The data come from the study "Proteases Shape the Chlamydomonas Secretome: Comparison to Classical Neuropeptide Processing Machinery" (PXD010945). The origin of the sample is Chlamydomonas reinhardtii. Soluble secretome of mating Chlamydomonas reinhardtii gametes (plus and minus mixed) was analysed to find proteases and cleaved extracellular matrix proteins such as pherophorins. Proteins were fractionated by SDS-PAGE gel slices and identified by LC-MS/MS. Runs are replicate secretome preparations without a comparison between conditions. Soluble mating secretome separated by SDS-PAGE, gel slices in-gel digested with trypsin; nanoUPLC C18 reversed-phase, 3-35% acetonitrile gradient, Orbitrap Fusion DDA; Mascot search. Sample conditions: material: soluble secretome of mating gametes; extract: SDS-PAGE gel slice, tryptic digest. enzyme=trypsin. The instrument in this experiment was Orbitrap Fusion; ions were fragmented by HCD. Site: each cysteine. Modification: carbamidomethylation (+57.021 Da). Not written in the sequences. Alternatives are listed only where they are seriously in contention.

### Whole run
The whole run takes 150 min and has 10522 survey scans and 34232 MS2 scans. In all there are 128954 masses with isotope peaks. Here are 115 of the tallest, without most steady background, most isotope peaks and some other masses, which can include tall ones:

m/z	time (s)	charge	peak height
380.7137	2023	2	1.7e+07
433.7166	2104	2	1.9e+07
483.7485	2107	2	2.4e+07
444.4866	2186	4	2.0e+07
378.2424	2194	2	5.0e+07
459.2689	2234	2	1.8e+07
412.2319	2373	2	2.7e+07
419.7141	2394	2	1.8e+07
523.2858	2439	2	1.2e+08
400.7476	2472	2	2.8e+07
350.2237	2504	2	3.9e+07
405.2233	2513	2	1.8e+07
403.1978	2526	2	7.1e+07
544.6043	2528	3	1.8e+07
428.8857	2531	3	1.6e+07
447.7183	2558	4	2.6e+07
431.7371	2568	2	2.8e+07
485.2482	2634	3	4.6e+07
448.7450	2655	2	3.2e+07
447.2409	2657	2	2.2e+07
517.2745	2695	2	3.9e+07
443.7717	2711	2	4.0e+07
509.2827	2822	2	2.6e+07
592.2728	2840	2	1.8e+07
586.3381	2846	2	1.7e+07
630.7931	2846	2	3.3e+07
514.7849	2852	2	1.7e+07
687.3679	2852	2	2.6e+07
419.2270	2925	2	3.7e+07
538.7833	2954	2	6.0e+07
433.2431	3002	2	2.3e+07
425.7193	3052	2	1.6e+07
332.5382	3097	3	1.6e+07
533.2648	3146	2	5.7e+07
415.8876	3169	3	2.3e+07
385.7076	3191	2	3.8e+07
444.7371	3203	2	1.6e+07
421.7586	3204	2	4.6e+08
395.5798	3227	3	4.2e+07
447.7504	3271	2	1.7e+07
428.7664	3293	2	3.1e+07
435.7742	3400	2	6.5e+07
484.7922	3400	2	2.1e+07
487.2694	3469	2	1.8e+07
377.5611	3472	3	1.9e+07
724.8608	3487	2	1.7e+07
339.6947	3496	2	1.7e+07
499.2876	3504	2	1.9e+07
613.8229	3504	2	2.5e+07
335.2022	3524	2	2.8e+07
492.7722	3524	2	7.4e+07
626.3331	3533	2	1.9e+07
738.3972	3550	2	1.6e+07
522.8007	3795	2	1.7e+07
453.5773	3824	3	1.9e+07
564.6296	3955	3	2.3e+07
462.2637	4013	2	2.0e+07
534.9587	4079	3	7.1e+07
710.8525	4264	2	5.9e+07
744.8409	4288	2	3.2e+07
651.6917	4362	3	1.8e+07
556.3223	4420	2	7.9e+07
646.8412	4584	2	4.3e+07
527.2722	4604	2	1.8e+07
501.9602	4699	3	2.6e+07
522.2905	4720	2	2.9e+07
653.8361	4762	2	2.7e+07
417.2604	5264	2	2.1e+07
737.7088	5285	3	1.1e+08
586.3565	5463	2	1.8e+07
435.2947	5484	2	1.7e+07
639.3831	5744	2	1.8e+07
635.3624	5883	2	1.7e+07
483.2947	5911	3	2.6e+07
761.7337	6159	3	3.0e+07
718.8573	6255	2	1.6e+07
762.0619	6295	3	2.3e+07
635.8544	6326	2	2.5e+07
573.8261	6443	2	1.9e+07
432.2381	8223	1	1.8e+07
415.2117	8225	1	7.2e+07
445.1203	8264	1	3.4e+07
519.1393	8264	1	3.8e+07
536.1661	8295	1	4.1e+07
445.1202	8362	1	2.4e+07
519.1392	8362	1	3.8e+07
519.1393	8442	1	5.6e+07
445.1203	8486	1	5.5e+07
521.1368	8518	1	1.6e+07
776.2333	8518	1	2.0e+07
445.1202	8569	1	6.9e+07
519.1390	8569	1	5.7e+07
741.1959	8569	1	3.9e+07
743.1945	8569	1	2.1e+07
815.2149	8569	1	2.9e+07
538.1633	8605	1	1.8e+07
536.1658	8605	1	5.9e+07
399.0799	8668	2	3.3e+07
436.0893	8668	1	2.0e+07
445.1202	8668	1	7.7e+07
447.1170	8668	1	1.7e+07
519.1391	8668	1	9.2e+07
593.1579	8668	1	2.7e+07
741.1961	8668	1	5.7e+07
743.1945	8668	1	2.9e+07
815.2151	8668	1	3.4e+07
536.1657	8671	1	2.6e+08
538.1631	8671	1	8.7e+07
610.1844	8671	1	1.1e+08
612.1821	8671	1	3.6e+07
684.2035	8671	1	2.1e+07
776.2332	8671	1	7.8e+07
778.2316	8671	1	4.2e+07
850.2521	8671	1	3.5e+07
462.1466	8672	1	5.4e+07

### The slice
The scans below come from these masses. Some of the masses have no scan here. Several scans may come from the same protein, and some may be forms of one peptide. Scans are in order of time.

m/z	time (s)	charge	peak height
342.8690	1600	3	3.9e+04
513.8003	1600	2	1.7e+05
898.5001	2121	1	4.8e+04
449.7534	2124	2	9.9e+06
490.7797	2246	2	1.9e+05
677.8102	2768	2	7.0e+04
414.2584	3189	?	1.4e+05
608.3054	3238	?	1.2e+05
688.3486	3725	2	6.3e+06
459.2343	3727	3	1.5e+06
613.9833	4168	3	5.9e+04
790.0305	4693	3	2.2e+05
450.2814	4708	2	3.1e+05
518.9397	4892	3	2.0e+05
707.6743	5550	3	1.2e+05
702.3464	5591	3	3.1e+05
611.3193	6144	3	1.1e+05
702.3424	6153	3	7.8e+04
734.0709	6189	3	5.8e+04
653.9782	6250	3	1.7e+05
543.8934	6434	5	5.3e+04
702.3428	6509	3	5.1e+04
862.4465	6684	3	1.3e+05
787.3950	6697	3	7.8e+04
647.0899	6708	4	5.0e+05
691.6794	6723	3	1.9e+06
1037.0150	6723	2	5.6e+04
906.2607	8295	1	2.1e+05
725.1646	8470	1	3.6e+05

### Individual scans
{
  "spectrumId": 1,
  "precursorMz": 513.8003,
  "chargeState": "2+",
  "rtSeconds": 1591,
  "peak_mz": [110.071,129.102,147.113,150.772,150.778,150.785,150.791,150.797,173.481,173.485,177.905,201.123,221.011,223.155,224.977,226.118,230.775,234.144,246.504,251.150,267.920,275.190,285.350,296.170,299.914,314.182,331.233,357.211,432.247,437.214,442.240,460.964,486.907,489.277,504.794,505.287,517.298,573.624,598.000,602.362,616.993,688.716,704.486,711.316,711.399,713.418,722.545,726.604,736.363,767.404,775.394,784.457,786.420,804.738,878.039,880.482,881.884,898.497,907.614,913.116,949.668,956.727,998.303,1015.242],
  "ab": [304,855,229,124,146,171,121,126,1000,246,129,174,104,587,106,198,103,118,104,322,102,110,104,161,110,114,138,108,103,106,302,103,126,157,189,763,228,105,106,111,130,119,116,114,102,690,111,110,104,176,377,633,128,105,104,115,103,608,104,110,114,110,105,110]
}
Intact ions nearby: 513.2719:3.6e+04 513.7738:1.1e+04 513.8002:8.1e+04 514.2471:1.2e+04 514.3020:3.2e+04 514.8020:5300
Peptide: KNAPVGEALK
Match confidence: 0.99
Peak annotations: 129.102 y1-H2O; 505.287 precursor-NH3(2+); 713.418 y7; 784.457 y8; 898.497 y9; 147.113 y1; 517.298 y5; 226.118 b2-NH3; 504.794 precursor-H2O(2+); 767.404 b8; 296.170 b3-H2O; 331.233 y3; 880.482 b9; 314.182 b3; 357.211 y7(2+)

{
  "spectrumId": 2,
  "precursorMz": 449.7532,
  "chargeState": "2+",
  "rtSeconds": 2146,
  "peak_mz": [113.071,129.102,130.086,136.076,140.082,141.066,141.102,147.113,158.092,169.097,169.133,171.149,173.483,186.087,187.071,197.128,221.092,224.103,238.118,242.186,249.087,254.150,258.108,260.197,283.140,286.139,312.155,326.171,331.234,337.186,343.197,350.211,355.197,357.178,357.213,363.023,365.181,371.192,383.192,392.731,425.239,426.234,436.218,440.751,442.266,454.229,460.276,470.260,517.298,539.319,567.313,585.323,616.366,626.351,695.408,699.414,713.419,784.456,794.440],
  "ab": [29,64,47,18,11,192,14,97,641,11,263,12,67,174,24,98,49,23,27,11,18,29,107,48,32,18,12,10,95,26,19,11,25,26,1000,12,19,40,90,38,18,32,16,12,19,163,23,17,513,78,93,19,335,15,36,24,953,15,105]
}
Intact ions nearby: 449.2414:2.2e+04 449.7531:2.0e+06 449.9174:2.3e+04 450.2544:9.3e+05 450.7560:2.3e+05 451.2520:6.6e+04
Compared with scan 1, this peptide measures about 128.09 Da lighter. Shared peaks include that scan's y1, y3, y5, y7, y7(2+) and y8. Moved by the same mass: that scan's b3 to 186.087 (b2 here).
Peptide: NAPVGEALK
Match confidence: 0.99
Peak annotations: 357.213 y7(2+); 713.419 y7; 158.092 a2; 517.298 y5; 616.366 y6; 169.133 int. PV-CO; 186.087 b2; 454.229 int. PVGEA; 258.108 int. GEA; 197.128 int. PV; 147.113 y1; 331.234 y3; 567.313 int. PVGEAL; 383.192 int. PVGE; 129.102 y1-H2O; 260.197 y2; 130.086 y1-NH3; 371.192 int. GEAL; 392.731 y8(2+); 695.408 y7-H2O; 283.140 b3; 254.150 int. PVG; 357.178 int. VGEA; 187.071 int. GE; 460.276 y4; 442.266 y4-H2O; 365.181 b4-NH3; 286.139 int. VGE; 784.456 y8; 141.102 int. AP-CO; 440.751 precursor-H2O(2+); 242.186 y2-H2O; 169.097 int. AP

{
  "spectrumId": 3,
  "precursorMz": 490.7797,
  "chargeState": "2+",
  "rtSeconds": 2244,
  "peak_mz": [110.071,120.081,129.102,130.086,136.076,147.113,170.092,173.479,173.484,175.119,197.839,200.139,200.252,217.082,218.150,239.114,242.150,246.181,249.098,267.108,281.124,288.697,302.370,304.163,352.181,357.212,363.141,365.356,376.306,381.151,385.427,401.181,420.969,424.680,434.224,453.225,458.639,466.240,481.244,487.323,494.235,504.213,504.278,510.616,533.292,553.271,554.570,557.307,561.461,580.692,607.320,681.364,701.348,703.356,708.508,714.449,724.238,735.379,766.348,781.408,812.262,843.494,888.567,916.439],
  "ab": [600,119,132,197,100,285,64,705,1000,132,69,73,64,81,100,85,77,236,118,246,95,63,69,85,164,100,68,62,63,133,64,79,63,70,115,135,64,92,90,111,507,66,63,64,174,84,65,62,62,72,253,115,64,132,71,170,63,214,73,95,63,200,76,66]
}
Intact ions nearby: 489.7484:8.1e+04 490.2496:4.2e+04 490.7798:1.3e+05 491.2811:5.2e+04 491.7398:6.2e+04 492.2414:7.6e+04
Peptide: HENIIQVK
Match confidence: 0.99
Peak annotations: 110.071 immonium H; 494.235 b4; 147.113 y1; 607.320 b5; 267.108 b2; 246.181 y2; 735.379 b6; 843.494 y7; 130.086 y1-NH3; 714.449 y6; 381.151 b3; 129.102 y1-H2O; 249.098 b2-H2O; 487.323 y4; 357.212 y3-NH3; 466.240 a4; 304.163 b5(2+); 239.114 a2; 363.141 b3-H2O

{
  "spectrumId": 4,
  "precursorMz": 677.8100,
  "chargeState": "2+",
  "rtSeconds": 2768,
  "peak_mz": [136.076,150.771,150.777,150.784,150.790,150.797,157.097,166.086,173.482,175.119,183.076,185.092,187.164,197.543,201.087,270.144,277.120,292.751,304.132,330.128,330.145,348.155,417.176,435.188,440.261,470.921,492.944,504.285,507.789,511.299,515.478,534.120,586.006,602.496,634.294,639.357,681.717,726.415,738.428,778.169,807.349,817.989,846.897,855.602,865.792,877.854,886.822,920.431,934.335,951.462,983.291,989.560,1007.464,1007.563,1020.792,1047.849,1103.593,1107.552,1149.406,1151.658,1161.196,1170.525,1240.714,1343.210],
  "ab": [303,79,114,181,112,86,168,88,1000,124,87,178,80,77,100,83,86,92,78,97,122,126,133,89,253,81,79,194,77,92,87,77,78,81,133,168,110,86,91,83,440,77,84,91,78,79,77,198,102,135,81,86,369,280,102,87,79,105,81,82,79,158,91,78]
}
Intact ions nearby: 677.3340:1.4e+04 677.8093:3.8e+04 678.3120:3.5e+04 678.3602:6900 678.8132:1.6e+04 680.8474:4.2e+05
Peptide: SPYSIETSDAER
Match confidence: 0.99
Peak annotations: 807.349 y7; 1007.464 y9; 136.076 immonium Y; 920.431 y8; 185.092 b2; 157.097 a2; 1170.525 y10; 634.294 y11(2+); 417.176 b4-H2O; 348.155 b3; 175.119 y1; 330.145 b3-H2O; 435.188 b4

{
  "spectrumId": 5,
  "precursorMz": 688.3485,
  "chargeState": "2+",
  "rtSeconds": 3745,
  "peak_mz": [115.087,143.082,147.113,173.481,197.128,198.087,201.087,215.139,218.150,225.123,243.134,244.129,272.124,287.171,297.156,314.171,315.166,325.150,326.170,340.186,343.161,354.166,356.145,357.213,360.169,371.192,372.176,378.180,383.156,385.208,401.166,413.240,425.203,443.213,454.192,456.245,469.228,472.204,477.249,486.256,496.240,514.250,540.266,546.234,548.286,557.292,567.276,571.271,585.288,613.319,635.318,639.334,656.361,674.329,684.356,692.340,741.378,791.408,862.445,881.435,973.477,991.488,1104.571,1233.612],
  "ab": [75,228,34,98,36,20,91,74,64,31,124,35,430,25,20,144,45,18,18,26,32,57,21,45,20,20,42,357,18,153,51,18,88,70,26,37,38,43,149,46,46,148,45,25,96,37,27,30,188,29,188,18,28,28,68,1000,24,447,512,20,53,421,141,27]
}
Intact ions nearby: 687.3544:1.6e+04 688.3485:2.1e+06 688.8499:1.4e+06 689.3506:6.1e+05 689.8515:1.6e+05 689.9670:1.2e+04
Peptide: AAELEAVGSAVCAK
Match confidence: 0.99
Peak annotations: 692.340 y7; 862.445 y9; 791.408 y8; 272.124 b3; 991.488 y10; 378.180 y3; 143.082 b2; 635.318 y6; 585.288 b6; 385.208 b4; 477.249 y4; 514.250 b5; 314.171 int. AEL; 1104.571 y11; 243.134 int. EL; 548.286 y5; 201.087 int. AE; 115.087 a2; 215.139 int. EL-CO; 443.213 int. AELE; 684.356 b7; 218.150 y2; 354.166 int. ELE-H2O; 973.477 y10-H2O; 486.256 a5; 357.213 a4; 315.166 int. AVGS; 372.176 int. ELE; 557.292 a6; 244.129 a3; 147.113 y1; 225.123 int. EL-H2O; 656.361 a7; 674.329 y7-H2O; 567.276 b6-H2O; 1233.612 y12; 741.378 b8; 881.435 b10-H2O; 360.169 y3-H2O; 413.240 int. LEAV

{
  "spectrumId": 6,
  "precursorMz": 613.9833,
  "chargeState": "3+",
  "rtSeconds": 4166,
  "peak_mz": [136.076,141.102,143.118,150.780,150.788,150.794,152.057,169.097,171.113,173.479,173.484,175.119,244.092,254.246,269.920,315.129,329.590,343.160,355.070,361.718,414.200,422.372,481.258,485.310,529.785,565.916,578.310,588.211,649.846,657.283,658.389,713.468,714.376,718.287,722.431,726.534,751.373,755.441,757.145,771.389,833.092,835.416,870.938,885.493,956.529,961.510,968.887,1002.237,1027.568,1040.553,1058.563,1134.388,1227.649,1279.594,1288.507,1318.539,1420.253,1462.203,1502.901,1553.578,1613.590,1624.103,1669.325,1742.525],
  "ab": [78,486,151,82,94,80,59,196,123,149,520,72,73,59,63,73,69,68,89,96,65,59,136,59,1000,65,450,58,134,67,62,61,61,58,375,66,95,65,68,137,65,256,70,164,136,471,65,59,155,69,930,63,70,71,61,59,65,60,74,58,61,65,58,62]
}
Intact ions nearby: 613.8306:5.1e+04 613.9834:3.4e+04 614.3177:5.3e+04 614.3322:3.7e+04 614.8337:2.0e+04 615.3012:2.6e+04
Peptide: VAGADGAAAEAAYPHSLLR
Match confidence: 0.99
Peak annotations: 722.431 y6; 835.416 y17(2+); 885.493 y7; 1027.568 y9; 143.118 a2; 771.389 y15(2+); 956.529 y8; 649.846 y12(2+); 171.113 b2; 361.718 y6(2+); 136.076 immonium Y; 315.129 int. AGAD; 244.092 int. GAD; 175.119 y1; 870.938 y18(2+); 1227.649 y11; 343.160 int. AAAE; 414.200 b5

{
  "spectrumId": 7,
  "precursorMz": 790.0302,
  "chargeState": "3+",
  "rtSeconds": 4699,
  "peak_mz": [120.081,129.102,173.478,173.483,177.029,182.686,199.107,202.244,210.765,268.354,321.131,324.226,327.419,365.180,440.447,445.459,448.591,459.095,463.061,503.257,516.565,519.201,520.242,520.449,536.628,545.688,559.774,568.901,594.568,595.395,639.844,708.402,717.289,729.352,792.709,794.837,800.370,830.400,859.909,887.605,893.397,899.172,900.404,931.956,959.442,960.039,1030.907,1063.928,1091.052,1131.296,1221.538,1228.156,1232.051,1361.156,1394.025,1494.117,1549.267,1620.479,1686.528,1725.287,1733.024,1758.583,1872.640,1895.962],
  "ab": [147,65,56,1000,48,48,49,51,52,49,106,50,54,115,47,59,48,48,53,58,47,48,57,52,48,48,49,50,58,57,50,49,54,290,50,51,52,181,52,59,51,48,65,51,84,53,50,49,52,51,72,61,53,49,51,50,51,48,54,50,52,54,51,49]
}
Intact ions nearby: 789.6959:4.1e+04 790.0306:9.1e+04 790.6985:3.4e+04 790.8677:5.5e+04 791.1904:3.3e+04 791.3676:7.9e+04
Peptide: none found
Seems to contain ions of: SDNKPTGEAFVDFETPEEAQR/3 at m/z 789.70, with 503.257 y4; 729.352 y6; 830.400 y7; 900.404 b9; 959.442 y8; 1221.538 y10

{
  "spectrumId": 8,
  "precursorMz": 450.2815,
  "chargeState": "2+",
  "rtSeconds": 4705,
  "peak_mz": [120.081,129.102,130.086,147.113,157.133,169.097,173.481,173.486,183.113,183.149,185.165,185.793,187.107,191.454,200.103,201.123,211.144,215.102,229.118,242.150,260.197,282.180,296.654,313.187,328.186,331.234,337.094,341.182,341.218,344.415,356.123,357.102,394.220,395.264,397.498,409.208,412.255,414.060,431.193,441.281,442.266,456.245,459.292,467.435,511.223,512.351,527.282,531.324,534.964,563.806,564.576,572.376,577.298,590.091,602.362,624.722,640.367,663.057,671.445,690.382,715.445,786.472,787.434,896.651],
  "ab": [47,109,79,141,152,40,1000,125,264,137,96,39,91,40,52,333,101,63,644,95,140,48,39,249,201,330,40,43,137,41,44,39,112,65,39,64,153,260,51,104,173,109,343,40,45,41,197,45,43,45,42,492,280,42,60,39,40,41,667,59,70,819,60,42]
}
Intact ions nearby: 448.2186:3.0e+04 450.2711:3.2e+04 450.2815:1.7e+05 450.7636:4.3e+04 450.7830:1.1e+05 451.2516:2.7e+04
Peptide: IDVIQALK
Match confidence: 0.99
Peak annotations: 786.472 y7; 671.445 y6; 229.118 b2; 572.376 y5; 459.292 y4; 201.123 a2; 331.234 y3; 313.187 int. IQA; 328.186 b3; 442.266 y4-NH3; 412.255 int. VIQA; 147.113 y1; 260.197 y2; 341.218 int. VIQ; 129.102 y1-H2O; 456.245 int. DVIQ; 441.281 y4-H2O; 242.150 int. IQ; 187.107 int. DV-CO; 130.086 y1-NH3; 215.102 int. DV; 200.103 int. QA; 640.367 b6
Probably co-isolated: IPLPAFDK/2 at m/z 450.76, with 211.144 b2; 409.208 y3; 577.298 y5; 690.382 y6; 787.434 y7

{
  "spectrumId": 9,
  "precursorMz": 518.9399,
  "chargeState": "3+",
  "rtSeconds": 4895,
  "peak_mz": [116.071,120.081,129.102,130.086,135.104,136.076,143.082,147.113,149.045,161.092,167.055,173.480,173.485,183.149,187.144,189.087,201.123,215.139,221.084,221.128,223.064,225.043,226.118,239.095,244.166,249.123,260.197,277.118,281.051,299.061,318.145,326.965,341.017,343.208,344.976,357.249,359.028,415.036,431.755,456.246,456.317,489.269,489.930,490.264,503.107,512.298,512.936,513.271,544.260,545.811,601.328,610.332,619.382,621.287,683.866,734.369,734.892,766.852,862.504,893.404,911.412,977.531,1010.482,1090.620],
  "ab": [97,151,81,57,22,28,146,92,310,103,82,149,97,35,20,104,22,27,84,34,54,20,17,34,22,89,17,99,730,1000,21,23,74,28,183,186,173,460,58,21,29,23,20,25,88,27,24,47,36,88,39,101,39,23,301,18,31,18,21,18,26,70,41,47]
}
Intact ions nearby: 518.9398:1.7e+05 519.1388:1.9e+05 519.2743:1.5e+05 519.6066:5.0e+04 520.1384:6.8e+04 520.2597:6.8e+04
Peptide: STFEIDDKYVPIK
Match confidence: 0.99
Peak annotations: 683.866 y11(2+); 357.249 y3; 120.081 immonium F; 189.087 b2; 161.092 a2; 610.332 y10(2+); 147.113 y1; 545.811 y9(2+); 129.102 y1-H2O; 977.531 y8; 431.755 y7(2+); 130.086 y1-NH3; 1090.620 y9; 601.328 y10-H2O(2+); 619.382 y5; 456.317 y4; 136.076 immonium Y; 490.264 y12(3+) iso1; 512.936 precursor-H2O(3+); 489.269 y8(2+); 318.145 b3-H2O; 862.504 y7; 456.246 y11(3+); 489.930 y12(3+); 260.197 y2

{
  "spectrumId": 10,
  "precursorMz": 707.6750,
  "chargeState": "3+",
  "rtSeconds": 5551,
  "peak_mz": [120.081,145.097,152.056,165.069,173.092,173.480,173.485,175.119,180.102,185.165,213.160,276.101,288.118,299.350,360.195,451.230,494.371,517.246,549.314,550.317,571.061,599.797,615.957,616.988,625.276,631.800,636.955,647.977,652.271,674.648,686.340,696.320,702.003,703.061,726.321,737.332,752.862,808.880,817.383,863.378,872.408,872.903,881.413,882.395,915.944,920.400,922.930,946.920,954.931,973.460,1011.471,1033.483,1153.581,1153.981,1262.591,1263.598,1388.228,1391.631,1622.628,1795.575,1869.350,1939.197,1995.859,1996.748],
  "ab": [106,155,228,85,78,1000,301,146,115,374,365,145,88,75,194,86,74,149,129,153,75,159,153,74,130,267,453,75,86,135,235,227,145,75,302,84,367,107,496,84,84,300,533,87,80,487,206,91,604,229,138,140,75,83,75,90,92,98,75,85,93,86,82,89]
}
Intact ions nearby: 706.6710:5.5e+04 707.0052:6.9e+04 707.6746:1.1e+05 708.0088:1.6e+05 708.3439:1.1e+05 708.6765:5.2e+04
Peptide: VLM(ox)QELETQLGHGW(diox)FER
Match confidence: 0.90
Peak annotations: 954.931 y15(2+); 881.413 y14(2+); 817.383 y13(2+); 920.400 y7; 636.955 y15(3+); 185.165 a2; 752.862 y12(2+); 213.160 b2; 726.321 y5; 872.903 y14-NH3(2+); 631.800 y10(2+); 686.340 precursor-CH4SO(3+); 696.320 y11(2+); 922.930 y15-CH4SO(2+); 360.195 b3; 517.246 y8(2+); 175.119 y1; 702.003 precursor-NH3(3+); 276.101 int. M(ox)Q; 1033.483 y8; 1011.471 y16(2+); 674.648 y16(3+); 120.081 immonium F; 1391.631 y11; 1263.598 y10 iso1; 451.230 y3; 652.271 y4-NH3; 863.378 y6; 872.408 y14-H2O(2+); 1262.591 y10

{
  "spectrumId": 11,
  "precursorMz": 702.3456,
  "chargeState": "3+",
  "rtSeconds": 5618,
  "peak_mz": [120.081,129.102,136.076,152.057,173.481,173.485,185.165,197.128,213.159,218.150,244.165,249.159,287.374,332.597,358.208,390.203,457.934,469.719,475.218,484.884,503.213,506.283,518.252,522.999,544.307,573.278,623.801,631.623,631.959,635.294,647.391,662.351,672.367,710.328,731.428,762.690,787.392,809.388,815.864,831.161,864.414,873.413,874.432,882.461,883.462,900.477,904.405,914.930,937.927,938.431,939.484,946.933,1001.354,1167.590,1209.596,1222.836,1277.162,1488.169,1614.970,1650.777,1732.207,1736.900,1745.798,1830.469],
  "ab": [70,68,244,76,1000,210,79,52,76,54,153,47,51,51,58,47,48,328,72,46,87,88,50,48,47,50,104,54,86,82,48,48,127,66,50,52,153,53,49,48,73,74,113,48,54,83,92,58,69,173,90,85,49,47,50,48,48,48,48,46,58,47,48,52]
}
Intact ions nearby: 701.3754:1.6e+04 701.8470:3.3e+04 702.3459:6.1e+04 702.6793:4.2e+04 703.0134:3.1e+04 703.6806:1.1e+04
Peptide: VLM(ox)QELETQLGHGW(ox)FER
Match confidence: 0.35
Peak annotations: 938.431 y15-NH3(2+); 623.801 y10(2+); 904.405 y7; 631.959 y15(3+) iso1; 946.933 y15(2+); 635.294 y4-H2O; 185.165 a2; 213.159 b2; 873.413 y14(2+); 864.414 y14-H2O(2+); 120.081 immonium F; 937.927 y15-H2O(2+); 710.328 y5; 914.930 y15-CH4SO(2+); 631.623 y15(3+); 809.388 y13(2+); 573.278 y9(2+)

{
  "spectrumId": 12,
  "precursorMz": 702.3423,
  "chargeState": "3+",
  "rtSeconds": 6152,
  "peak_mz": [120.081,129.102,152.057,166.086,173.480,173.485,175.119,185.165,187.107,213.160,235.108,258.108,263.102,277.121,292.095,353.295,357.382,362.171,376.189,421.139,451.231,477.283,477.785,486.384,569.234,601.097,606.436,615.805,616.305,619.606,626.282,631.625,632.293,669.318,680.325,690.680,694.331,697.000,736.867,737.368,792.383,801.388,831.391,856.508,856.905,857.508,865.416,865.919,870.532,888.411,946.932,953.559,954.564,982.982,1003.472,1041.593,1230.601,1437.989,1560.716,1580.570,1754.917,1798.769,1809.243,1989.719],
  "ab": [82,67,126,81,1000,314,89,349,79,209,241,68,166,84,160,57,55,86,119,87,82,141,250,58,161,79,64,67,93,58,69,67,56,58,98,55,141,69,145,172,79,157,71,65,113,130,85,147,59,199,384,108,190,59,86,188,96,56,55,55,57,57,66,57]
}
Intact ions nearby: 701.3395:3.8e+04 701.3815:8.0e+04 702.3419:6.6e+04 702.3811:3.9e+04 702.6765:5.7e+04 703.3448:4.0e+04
Compared with scan 10, the neutral mass is about 16.00 Da lighter. Shared peaks include that scan's b2, y1 and y3. Moved by the same mass, divided by the ion's charge: scan 10's y15(2+) to 946.932, y15(3+) to 631.625, y16(2+) to 1003.472, y16(3+) to 669.318.
Peptide: VLM(diox)QELETQLGHGWFER
Match confidence: 0.90
Peak annotations: 946.932 y15(2+); 185.165 a2; 213.160 b2; 888.411 y7; 737.368 y12(2+) iso1; 801.388 y13(2+); 865.919 y14(2+) iso1; 736.867 y12(2+); 694.331 y5; 376.189 b3; 856.905 y14-NH3(2+); 680.325 y11(2+); 1230.601 y10; 616.305 y10(2+) iso1; 175.119 y1; 421.139 int. M(diox)QE; 1003.472 y16(2+); 865.416 y14(2+); 120.081 immonium F; 451.231 y3; 792.383 y13-H2O(2+); 831.391 y6; 615.805 y10(2+); 631.625 y15(3+); 669.318 y16(3+)

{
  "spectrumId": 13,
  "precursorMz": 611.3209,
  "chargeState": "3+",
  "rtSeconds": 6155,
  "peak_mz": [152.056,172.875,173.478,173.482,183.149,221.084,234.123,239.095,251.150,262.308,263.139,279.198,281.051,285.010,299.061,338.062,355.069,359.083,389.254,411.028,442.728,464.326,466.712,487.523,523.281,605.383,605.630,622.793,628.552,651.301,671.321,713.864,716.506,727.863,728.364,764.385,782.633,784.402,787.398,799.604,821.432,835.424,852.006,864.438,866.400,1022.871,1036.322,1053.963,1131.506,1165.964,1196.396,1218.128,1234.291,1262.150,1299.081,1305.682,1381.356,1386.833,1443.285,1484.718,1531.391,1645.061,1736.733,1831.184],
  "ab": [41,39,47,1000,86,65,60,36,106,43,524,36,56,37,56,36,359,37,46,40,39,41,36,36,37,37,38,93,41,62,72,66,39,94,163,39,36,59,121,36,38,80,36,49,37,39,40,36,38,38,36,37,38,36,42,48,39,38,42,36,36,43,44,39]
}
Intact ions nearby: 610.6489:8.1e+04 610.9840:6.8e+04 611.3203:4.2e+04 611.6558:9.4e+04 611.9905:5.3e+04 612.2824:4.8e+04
Peptide: KLFPDADPLAIDLM(ox)EK
Match confidence: 0.90
Peak annotations: 787.398 b7; 835.424 y7; 651.301 y5; 389.254 b3; 442.728 b8(2+); 764.385 y6; 523.281 y9(2+)

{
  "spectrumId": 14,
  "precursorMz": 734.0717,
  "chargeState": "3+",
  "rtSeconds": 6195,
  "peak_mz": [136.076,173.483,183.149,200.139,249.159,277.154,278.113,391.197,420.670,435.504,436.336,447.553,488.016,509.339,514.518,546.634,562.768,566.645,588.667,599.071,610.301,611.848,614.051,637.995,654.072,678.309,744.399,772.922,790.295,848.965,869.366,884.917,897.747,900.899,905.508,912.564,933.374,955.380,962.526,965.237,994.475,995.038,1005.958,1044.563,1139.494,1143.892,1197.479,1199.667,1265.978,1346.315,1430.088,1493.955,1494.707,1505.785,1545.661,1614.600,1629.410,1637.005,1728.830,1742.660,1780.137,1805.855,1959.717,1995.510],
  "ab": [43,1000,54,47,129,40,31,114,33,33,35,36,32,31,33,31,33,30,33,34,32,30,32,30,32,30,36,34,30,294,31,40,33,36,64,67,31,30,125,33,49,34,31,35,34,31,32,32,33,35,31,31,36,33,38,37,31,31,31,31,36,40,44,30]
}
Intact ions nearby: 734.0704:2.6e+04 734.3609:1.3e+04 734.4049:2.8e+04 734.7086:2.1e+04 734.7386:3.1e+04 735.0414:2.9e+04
Peptide: LYNLPLSDDEKGQAIAILAR
Match confidence: 0.60
Peak annotations: 848.965 y16(2+); 249.159 a2; 962.526 y18(2+); 391.197 b3; 912.564 y9; 905.508 y17(2+); 136.076 immonium Y; 277.154 b2

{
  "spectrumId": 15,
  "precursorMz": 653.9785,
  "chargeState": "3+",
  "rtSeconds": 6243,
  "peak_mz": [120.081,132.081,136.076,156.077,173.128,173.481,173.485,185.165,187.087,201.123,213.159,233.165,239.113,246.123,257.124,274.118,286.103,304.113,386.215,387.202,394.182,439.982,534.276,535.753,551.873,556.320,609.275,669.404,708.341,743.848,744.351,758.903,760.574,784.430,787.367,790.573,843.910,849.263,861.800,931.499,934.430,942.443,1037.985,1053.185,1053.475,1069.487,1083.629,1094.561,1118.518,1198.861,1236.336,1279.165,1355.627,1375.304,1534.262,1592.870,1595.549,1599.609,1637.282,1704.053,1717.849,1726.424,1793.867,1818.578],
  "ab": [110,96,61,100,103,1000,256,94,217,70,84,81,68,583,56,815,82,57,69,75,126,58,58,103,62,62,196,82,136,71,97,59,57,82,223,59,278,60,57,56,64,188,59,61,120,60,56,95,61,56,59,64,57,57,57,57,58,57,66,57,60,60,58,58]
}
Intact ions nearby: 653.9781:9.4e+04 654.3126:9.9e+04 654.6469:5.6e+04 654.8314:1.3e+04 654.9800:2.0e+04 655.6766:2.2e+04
Peptide: SWLSSESLQSFVSQHTH
Match confidence: 0.99
Peak annotations: 274.118 b2; 246.123 a2; 843.910 y15(2+); 787.367 y14(2+); 609.275 y5; 942.443 y8; 708.341 y6; 394.182 y3; 1053.475 y9-NH3; 120.081 immonium F; 535.753 y9(2+); 173.128 int. LS-CO; 156.077 y1; 744.351 y13(2+) iso1; 286.103 int. SSE-H2O; 387.202 b3; 743.848 y13(2+); 201.123 int. LS; 239.113 y2-H2O; 304.113 int. SSE; 257.124 y2

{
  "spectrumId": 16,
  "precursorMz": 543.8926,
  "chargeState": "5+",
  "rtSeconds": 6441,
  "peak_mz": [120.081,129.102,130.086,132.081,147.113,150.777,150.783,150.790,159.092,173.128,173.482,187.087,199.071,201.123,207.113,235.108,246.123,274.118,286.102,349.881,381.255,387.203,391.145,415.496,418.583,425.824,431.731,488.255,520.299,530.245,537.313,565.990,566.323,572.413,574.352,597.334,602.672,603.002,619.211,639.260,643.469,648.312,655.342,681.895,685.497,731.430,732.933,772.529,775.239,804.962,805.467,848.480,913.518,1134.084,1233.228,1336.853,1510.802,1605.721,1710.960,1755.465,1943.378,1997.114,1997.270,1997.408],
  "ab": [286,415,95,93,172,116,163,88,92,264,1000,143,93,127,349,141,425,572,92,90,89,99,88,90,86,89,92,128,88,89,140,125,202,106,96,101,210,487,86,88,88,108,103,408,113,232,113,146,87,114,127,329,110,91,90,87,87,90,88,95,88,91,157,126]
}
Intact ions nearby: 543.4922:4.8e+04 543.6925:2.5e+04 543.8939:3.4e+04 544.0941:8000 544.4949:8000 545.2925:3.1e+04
Peptide: SWLSSESLQSFVSQHTHSIIALKK at M+2
Match confidence: 0.90
Peak annotations: 274.118 b2; 246.123 a2; 129.102 y1-H2O; 681.895 y12(2+); 848.480 y15(2+); 120.081 immonium F; 731.430 y13(2+); 566.323 y15(3+) iso1; 147.113 y1; 772.529 y7; 805.467 y14(2+) iso1; 565.990 y15(3+); 804.962 y14(2+); 685.497 y6; 572.413 y5; 387.203 b3; 574.352 y10(2+); 130.086 y1-NH3; 159.092 immonium W; 391.145 int. SSES

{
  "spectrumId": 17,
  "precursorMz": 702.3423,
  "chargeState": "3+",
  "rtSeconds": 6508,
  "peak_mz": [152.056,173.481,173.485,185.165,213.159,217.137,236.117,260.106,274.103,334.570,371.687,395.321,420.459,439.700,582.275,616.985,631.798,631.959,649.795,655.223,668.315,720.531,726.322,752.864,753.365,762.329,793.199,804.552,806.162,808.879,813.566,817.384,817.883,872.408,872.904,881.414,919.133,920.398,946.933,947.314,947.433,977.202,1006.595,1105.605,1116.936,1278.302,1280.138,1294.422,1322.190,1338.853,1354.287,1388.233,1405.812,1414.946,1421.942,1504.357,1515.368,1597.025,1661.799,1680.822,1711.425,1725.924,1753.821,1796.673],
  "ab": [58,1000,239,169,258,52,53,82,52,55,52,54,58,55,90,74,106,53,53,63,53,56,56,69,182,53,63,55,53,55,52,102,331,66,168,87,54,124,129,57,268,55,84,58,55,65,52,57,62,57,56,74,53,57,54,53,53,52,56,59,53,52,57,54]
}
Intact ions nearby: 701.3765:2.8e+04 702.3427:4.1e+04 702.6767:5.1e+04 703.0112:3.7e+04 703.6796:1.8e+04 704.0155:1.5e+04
Peptide: VLMQELETQLGHGW(diox)FER
Match confidence: 0.35
Peak annotations: 947.433 y15(2+) iso1; 213.159 b2; 185.165 a2; 872.904 y14-NH3(2+); 946.933 y15(2+); 920.398 y7; 631.798 y10(2+); 817.384 y13(2+); 881.414 y14(2+); 752.864 y12(2+); 872.408 y14-H2O(2+); 726.322 y5

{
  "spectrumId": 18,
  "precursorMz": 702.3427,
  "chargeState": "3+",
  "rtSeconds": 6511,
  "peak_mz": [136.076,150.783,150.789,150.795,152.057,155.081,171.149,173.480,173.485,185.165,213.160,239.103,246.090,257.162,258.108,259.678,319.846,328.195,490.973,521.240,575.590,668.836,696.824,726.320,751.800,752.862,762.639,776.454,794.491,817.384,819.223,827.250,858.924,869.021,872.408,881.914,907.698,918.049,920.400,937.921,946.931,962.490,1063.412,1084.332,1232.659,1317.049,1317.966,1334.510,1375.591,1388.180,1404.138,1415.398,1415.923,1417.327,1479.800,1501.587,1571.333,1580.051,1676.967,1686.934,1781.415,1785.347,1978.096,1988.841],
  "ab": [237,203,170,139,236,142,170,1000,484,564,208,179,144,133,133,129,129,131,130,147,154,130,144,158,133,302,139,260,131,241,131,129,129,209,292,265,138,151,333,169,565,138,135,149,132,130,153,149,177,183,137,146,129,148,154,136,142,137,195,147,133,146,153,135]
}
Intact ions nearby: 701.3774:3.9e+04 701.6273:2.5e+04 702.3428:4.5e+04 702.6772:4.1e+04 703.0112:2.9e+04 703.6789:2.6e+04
Peptide: VLMQELETQLGHGW(diox)FER
Match confidence: 0.35
Peak annotations: 946.931 y15(2+); 185.165 a2; 920.400 y7; 752.862 y12(2+); 872.408 y14-H2O(2+); 817.384 y13(2+); 213.160 b2; 937.921 y15-H2O(2+); 726.320 y5

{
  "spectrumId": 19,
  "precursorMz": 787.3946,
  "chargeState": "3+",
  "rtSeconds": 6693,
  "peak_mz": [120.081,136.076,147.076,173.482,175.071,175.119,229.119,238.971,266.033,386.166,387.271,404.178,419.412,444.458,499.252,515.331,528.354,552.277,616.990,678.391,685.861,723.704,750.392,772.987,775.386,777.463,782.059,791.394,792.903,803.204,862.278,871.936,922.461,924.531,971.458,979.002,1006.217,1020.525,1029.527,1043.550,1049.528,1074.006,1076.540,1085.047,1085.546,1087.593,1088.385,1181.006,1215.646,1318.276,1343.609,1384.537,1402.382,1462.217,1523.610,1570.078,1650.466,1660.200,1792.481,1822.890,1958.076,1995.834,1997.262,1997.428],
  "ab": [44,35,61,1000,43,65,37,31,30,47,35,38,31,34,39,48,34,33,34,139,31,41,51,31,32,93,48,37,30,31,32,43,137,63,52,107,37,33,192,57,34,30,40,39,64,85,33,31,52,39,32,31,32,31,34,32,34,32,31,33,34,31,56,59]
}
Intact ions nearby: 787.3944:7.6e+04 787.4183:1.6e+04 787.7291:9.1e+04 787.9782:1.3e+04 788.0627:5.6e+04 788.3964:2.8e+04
Peptide: SSQTLTNEHFQYFVYQVLR
Match confidence: 0.99
Peak annotations: 1029.527 y16(2+); 678.391 y5; 922.461 y14(2+); 979.002 y15(2+); 777.463 y6; 1087.593 y8; 175.119 y1; 1085.546 y17-NH3(2+) iso1; 924.531 y7; 147.076 a2; 1215.646 y9; 750.392 y11(2+); 515.331 y4; 386.166 b4-H2O; 120.081 immonium F; 175.071 b2; 871.936 y13(2+); 1085.047 y17-NH3(2+); 499.252 b5-H2O; 404.178 b4; 136.076 immonium Y; 387.271 y3; 1020.525 y16-H2O(2+)

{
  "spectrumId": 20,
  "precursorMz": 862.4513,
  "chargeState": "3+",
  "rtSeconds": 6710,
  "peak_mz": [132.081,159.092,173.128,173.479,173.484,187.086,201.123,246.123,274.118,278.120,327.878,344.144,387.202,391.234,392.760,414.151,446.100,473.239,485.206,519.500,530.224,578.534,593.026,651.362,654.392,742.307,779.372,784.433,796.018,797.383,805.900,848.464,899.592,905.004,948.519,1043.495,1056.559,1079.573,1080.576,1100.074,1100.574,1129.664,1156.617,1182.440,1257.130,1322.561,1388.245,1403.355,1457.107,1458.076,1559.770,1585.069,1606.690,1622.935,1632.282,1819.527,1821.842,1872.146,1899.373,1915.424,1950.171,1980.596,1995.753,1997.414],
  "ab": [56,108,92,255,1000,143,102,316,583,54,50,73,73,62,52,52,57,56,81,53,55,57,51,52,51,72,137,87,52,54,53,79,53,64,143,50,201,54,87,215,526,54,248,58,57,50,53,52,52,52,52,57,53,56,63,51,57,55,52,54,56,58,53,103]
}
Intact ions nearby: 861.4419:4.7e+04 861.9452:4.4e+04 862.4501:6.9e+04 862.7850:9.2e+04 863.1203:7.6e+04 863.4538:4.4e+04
Relative to scan 15, the neutral mass is about 625.42 Da heavier. Shared peaks include scan 15's b2 and b3. Shifted by that mass, divided by the ion's charge: that scan's y9(2+) to 848.464 (y15(2+) here), y13(2+) to 1056.559 (y19(2+) here), y14(2+) to 1100.074 (y20(2+) here), y15(2+) to 1156.617 (y21(2+) here).
Peptide: SWLSSESLQSFVSQHTHSIIALK
Match confidence: 0.90
Peak annotations: 274.118 b2; 1100.574 y20(2+) iso1; 246.123 a2; 1156.617 y21(2+); 1100.074 y20(2+); 1056.559 y19(2+); 948.519 y17(2+); 159.092 immonium W; 784.433 y14(2+); 848.464 y15(2+); 387.202 b3; 905.004 y16(2+)

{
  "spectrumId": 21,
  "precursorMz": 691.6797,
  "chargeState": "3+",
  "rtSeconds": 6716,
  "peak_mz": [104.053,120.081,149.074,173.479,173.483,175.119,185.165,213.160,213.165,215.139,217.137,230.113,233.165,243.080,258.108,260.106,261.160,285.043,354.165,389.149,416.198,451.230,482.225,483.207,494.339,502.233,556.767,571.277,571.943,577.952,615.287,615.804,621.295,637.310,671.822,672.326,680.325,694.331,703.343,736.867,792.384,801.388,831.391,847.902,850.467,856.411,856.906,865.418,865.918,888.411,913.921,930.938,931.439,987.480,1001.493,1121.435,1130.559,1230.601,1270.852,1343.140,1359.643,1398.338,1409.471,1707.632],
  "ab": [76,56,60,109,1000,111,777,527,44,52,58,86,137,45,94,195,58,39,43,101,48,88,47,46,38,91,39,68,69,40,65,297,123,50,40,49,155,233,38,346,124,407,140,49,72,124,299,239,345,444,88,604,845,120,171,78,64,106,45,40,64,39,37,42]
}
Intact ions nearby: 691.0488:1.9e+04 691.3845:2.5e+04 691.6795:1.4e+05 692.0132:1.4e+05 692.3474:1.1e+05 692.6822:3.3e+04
Compared with scan 12, this peptide measures about 31.99 Da lighter. Shared peaks include that scan's y6, y7, y10, y10(2+), y11(2+), y12(2+), y13(2+) and y14(2+). Shifted by that mass, divided by the ion's charge: that scan's y15(2+) to 930.938, y16(2+) to 987.480.
Peptide: VLMQELETQLGHGWFER
Match confidence: 0.99
Peak annotations: 931.439 y15(2+) iso1; 185.165 a2; 930.938 y15(2+); 213.160 b2; 888.411 y7; 801.388 y13(2+); 736.867 y12(2+); 865.918 y14(2+) iso1; 856.906 y14-NH3(2+); 615.804 y10(2+); 865.418 y14(2+); 694.331 y5; 260.106 int. MQ; 1001.493 y8; 680.325 y11(2+); 831.391 y6; 792.384 y13-H2O(2+); 856.411 y14-H2O(2+); 987.480 y16(2+); 175.119 y1; 1230.601 y10; 389.149 int. MQE; 258.108 int. QE; 502.233 int. LMQE; 451.230 y3; 230.113 int. TQ; 104.053 immonium M; 1359.643 y11; 120.081 immonium F; 637.310 y4; 416.198 y6(2+); 556.767 y9-NH3(2+)

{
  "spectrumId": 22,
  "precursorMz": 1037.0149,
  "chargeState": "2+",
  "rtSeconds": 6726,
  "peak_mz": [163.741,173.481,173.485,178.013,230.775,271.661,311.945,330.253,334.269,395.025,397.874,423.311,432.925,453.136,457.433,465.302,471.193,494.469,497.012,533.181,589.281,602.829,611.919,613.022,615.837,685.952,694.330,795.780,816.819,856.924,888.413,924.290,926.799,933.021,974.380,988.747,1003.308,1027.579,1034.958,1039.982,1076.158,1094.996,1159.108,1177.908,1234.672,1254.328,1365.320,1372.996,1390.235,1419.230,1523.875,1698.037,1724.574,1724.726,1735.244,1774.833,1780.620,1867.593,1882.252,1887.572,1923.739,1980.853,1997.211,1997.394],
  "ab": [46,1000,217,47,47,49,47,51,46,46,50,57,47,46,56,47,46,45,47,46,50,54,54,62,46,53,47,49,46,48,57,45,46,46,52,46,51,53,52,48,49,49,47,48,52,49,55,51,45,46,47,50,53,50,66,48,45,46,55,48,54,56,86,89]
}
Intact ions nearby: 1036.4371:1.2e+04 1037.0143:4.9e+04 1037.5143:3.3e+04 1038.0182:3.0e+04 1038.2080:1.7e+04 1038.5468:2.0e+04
Peptide: VLMQELETQLGHGWFER
Match confidence: 0.60
Peak annotations: 888.413 y7; 694.330 y5

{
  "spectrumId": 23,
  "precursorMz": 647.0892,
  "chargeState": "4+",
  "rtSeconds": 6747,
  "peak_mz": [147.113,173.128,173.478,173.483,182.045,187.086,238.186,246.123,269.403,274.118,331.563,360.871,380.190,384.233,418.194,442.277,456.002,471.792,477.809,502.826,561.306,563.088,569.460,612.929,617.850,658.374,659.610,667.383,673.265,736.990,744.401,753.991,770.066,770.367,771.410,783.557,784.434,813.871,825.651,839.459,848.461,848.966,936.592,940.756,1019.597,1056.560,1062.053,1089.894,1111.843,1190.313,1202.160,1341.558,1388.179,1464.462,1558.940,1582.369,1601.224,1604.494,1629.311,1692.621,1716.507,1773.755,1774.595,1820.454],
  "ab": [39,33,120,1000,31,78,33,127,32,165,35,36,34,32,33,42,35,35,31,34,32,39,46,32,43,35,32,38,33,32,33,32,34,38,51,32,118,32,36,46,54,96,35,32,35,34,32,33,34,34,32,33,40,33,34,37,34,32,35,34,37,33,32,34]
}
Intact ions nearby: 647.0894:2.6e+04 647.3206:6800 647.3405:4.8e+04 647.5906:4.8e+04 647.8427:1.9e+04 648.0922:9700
The same neutral mass as scan 20, in a different charge state. Shared peaks include that scan's b2, y14(2+), y15(2+) and y19(2+).
Peptide: SWLSSESLQSFVSQHTHSIIALK
Match confidence: 0.90
Peak annotations: 274.118 b2; 246.123 a2; 784.434 y14(2+); 848.966 y15(2+) iso1; 848.461 y15(2+); 771.410 y21(3+); 839.459 y15-H2O(2+); 617.850 y11(2+); 147.113 y1; 667.383 y12(2+); 658.374 y12-H2O(2+); 1019.597 y9; 1056.560 y19(2+)

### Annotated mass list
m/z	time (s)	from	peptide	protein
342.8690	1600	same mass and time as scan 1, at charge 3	KNAPVGEALK	CBS domain-containing protein (A8J5B8)
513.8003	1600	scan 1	KNAPVGEALK	CBS domain-containing protein (A8J5B8)
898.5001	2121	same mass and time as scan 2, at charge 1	NAPVGEALK	CBS domain-containing protein (A8J5B8)
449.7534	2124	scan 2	NAPVGEALK	CBS domain-containing protein (A8J5B8)
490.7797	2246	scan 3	HENIIQVK	Mitogen-activated protein kinase (A8IKD6)
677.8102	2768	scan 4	SPYSIETSDAER	COP9 signalosome complex subunit 6 (Q2MJW1)
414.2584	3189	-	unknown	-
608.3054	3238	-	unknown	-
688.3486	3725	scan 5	AAELEAVGSAVCAK	CBS domain-containing protein (A8J5B8)
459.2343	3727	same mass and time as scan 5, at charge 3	AAELEAVGSAVCAK	CBS domain-containing protein (A8J5B8)
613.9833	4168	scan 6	VAGADGAAAEAAYPHSLLR	COP9 signalosome complex subunit 6 (Q2MJW1)
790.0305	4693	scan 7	unknown	-
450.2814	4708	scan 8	IDVIQALK	Mitogen-activated protein kinase (A8IKD6)
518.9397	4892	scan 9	STFEIDDKYVPIK	Mitogen-activated protein kinase (A8IKD6)
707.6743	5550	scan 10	VLM(ox)QELETQLGHGW(diox)FER	CBS domain-containing protein (A8J5B8)
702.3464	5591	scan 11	VLM(ox)QELETQLGHGW(ox)FER (only a guess)	CBS domain-containing protein (A8J5B8), if the peptide is right
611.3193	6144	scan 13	KLFPDADPLAIDLM(ox)EK	Mitogen-activated protein kinase (A8IKD6)
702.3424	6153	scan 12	VLM(diox)QELETQLGHGWFER	CBS domain-containing protein (A8J5B8)
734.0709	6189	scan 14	LYNLPLSDDEKGQAIAILAR (uncertain)	Uncharacterized protein (A0A2K3D3C9), if the peptide is right
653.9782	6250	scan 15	SWLSSESLQSFVSQHTH	CBS domain-containing protein (A8J5B8)
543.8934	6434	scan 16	SWLSSESLQSFVSQHTHSIIALKK at M+2	CBS domain-containing protein (A8J5B8)
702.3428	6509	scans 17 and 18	VLMQELETQLGHGW(diox)FER (only a guess)	CBS domain-containing protein (A8J5B8), if the peptide is right
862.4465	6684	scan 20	SWLSSESLQSFVSQHTHSIIALK	CBS domain-containing protein (A8J5B8)
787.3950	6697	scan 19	SSQTLTNEHFQYFVYQVLR	Mitogen-activated protein kinase (A8IKD6)
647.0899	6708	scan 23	SWLSSESLQSFVSQHTHSIIALK	CBS domain-containing protein (A8J5B8)
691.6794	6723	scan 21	VLMQELETQLGHGWFER	CBS domain-containing protein (A8J5B8)
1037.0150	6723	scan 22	VLMQELETQLGHGWFER (uncertain)	CBS domain-containing protein (A8J5B8), if the peptide is right
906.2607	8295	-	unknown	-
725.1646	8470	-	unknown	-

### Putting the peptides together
- Scans 1, 2, 5, 10, 12, 15, 16, 20, 21 and 23: 7 peptides of CBS domain-containing protein (CHLRE_12g528000v5, A8J5B8). These scans cover residues 13-45, 76-92 and 98-111 of its 409 residues. Scans 11, 17, 18 and 22 may belong here too.
- Scans 3, 8, 9, 13 and 19: 5 peptides of Mitogen-activated protein kinase (CHLRE_12g508900v5, A8IKD6). These scans cover residues 35-47, 99-106, 137-155, 294-309 and 319-326 of its 375 residues.
- Scans 4 and 6: 2 peptides of COP9 signalosome complex subunit 6 (CHLRE_11g467647v5, Q2MJW1). These scans cover residues 172-183 and 232-250 of its 314 residues.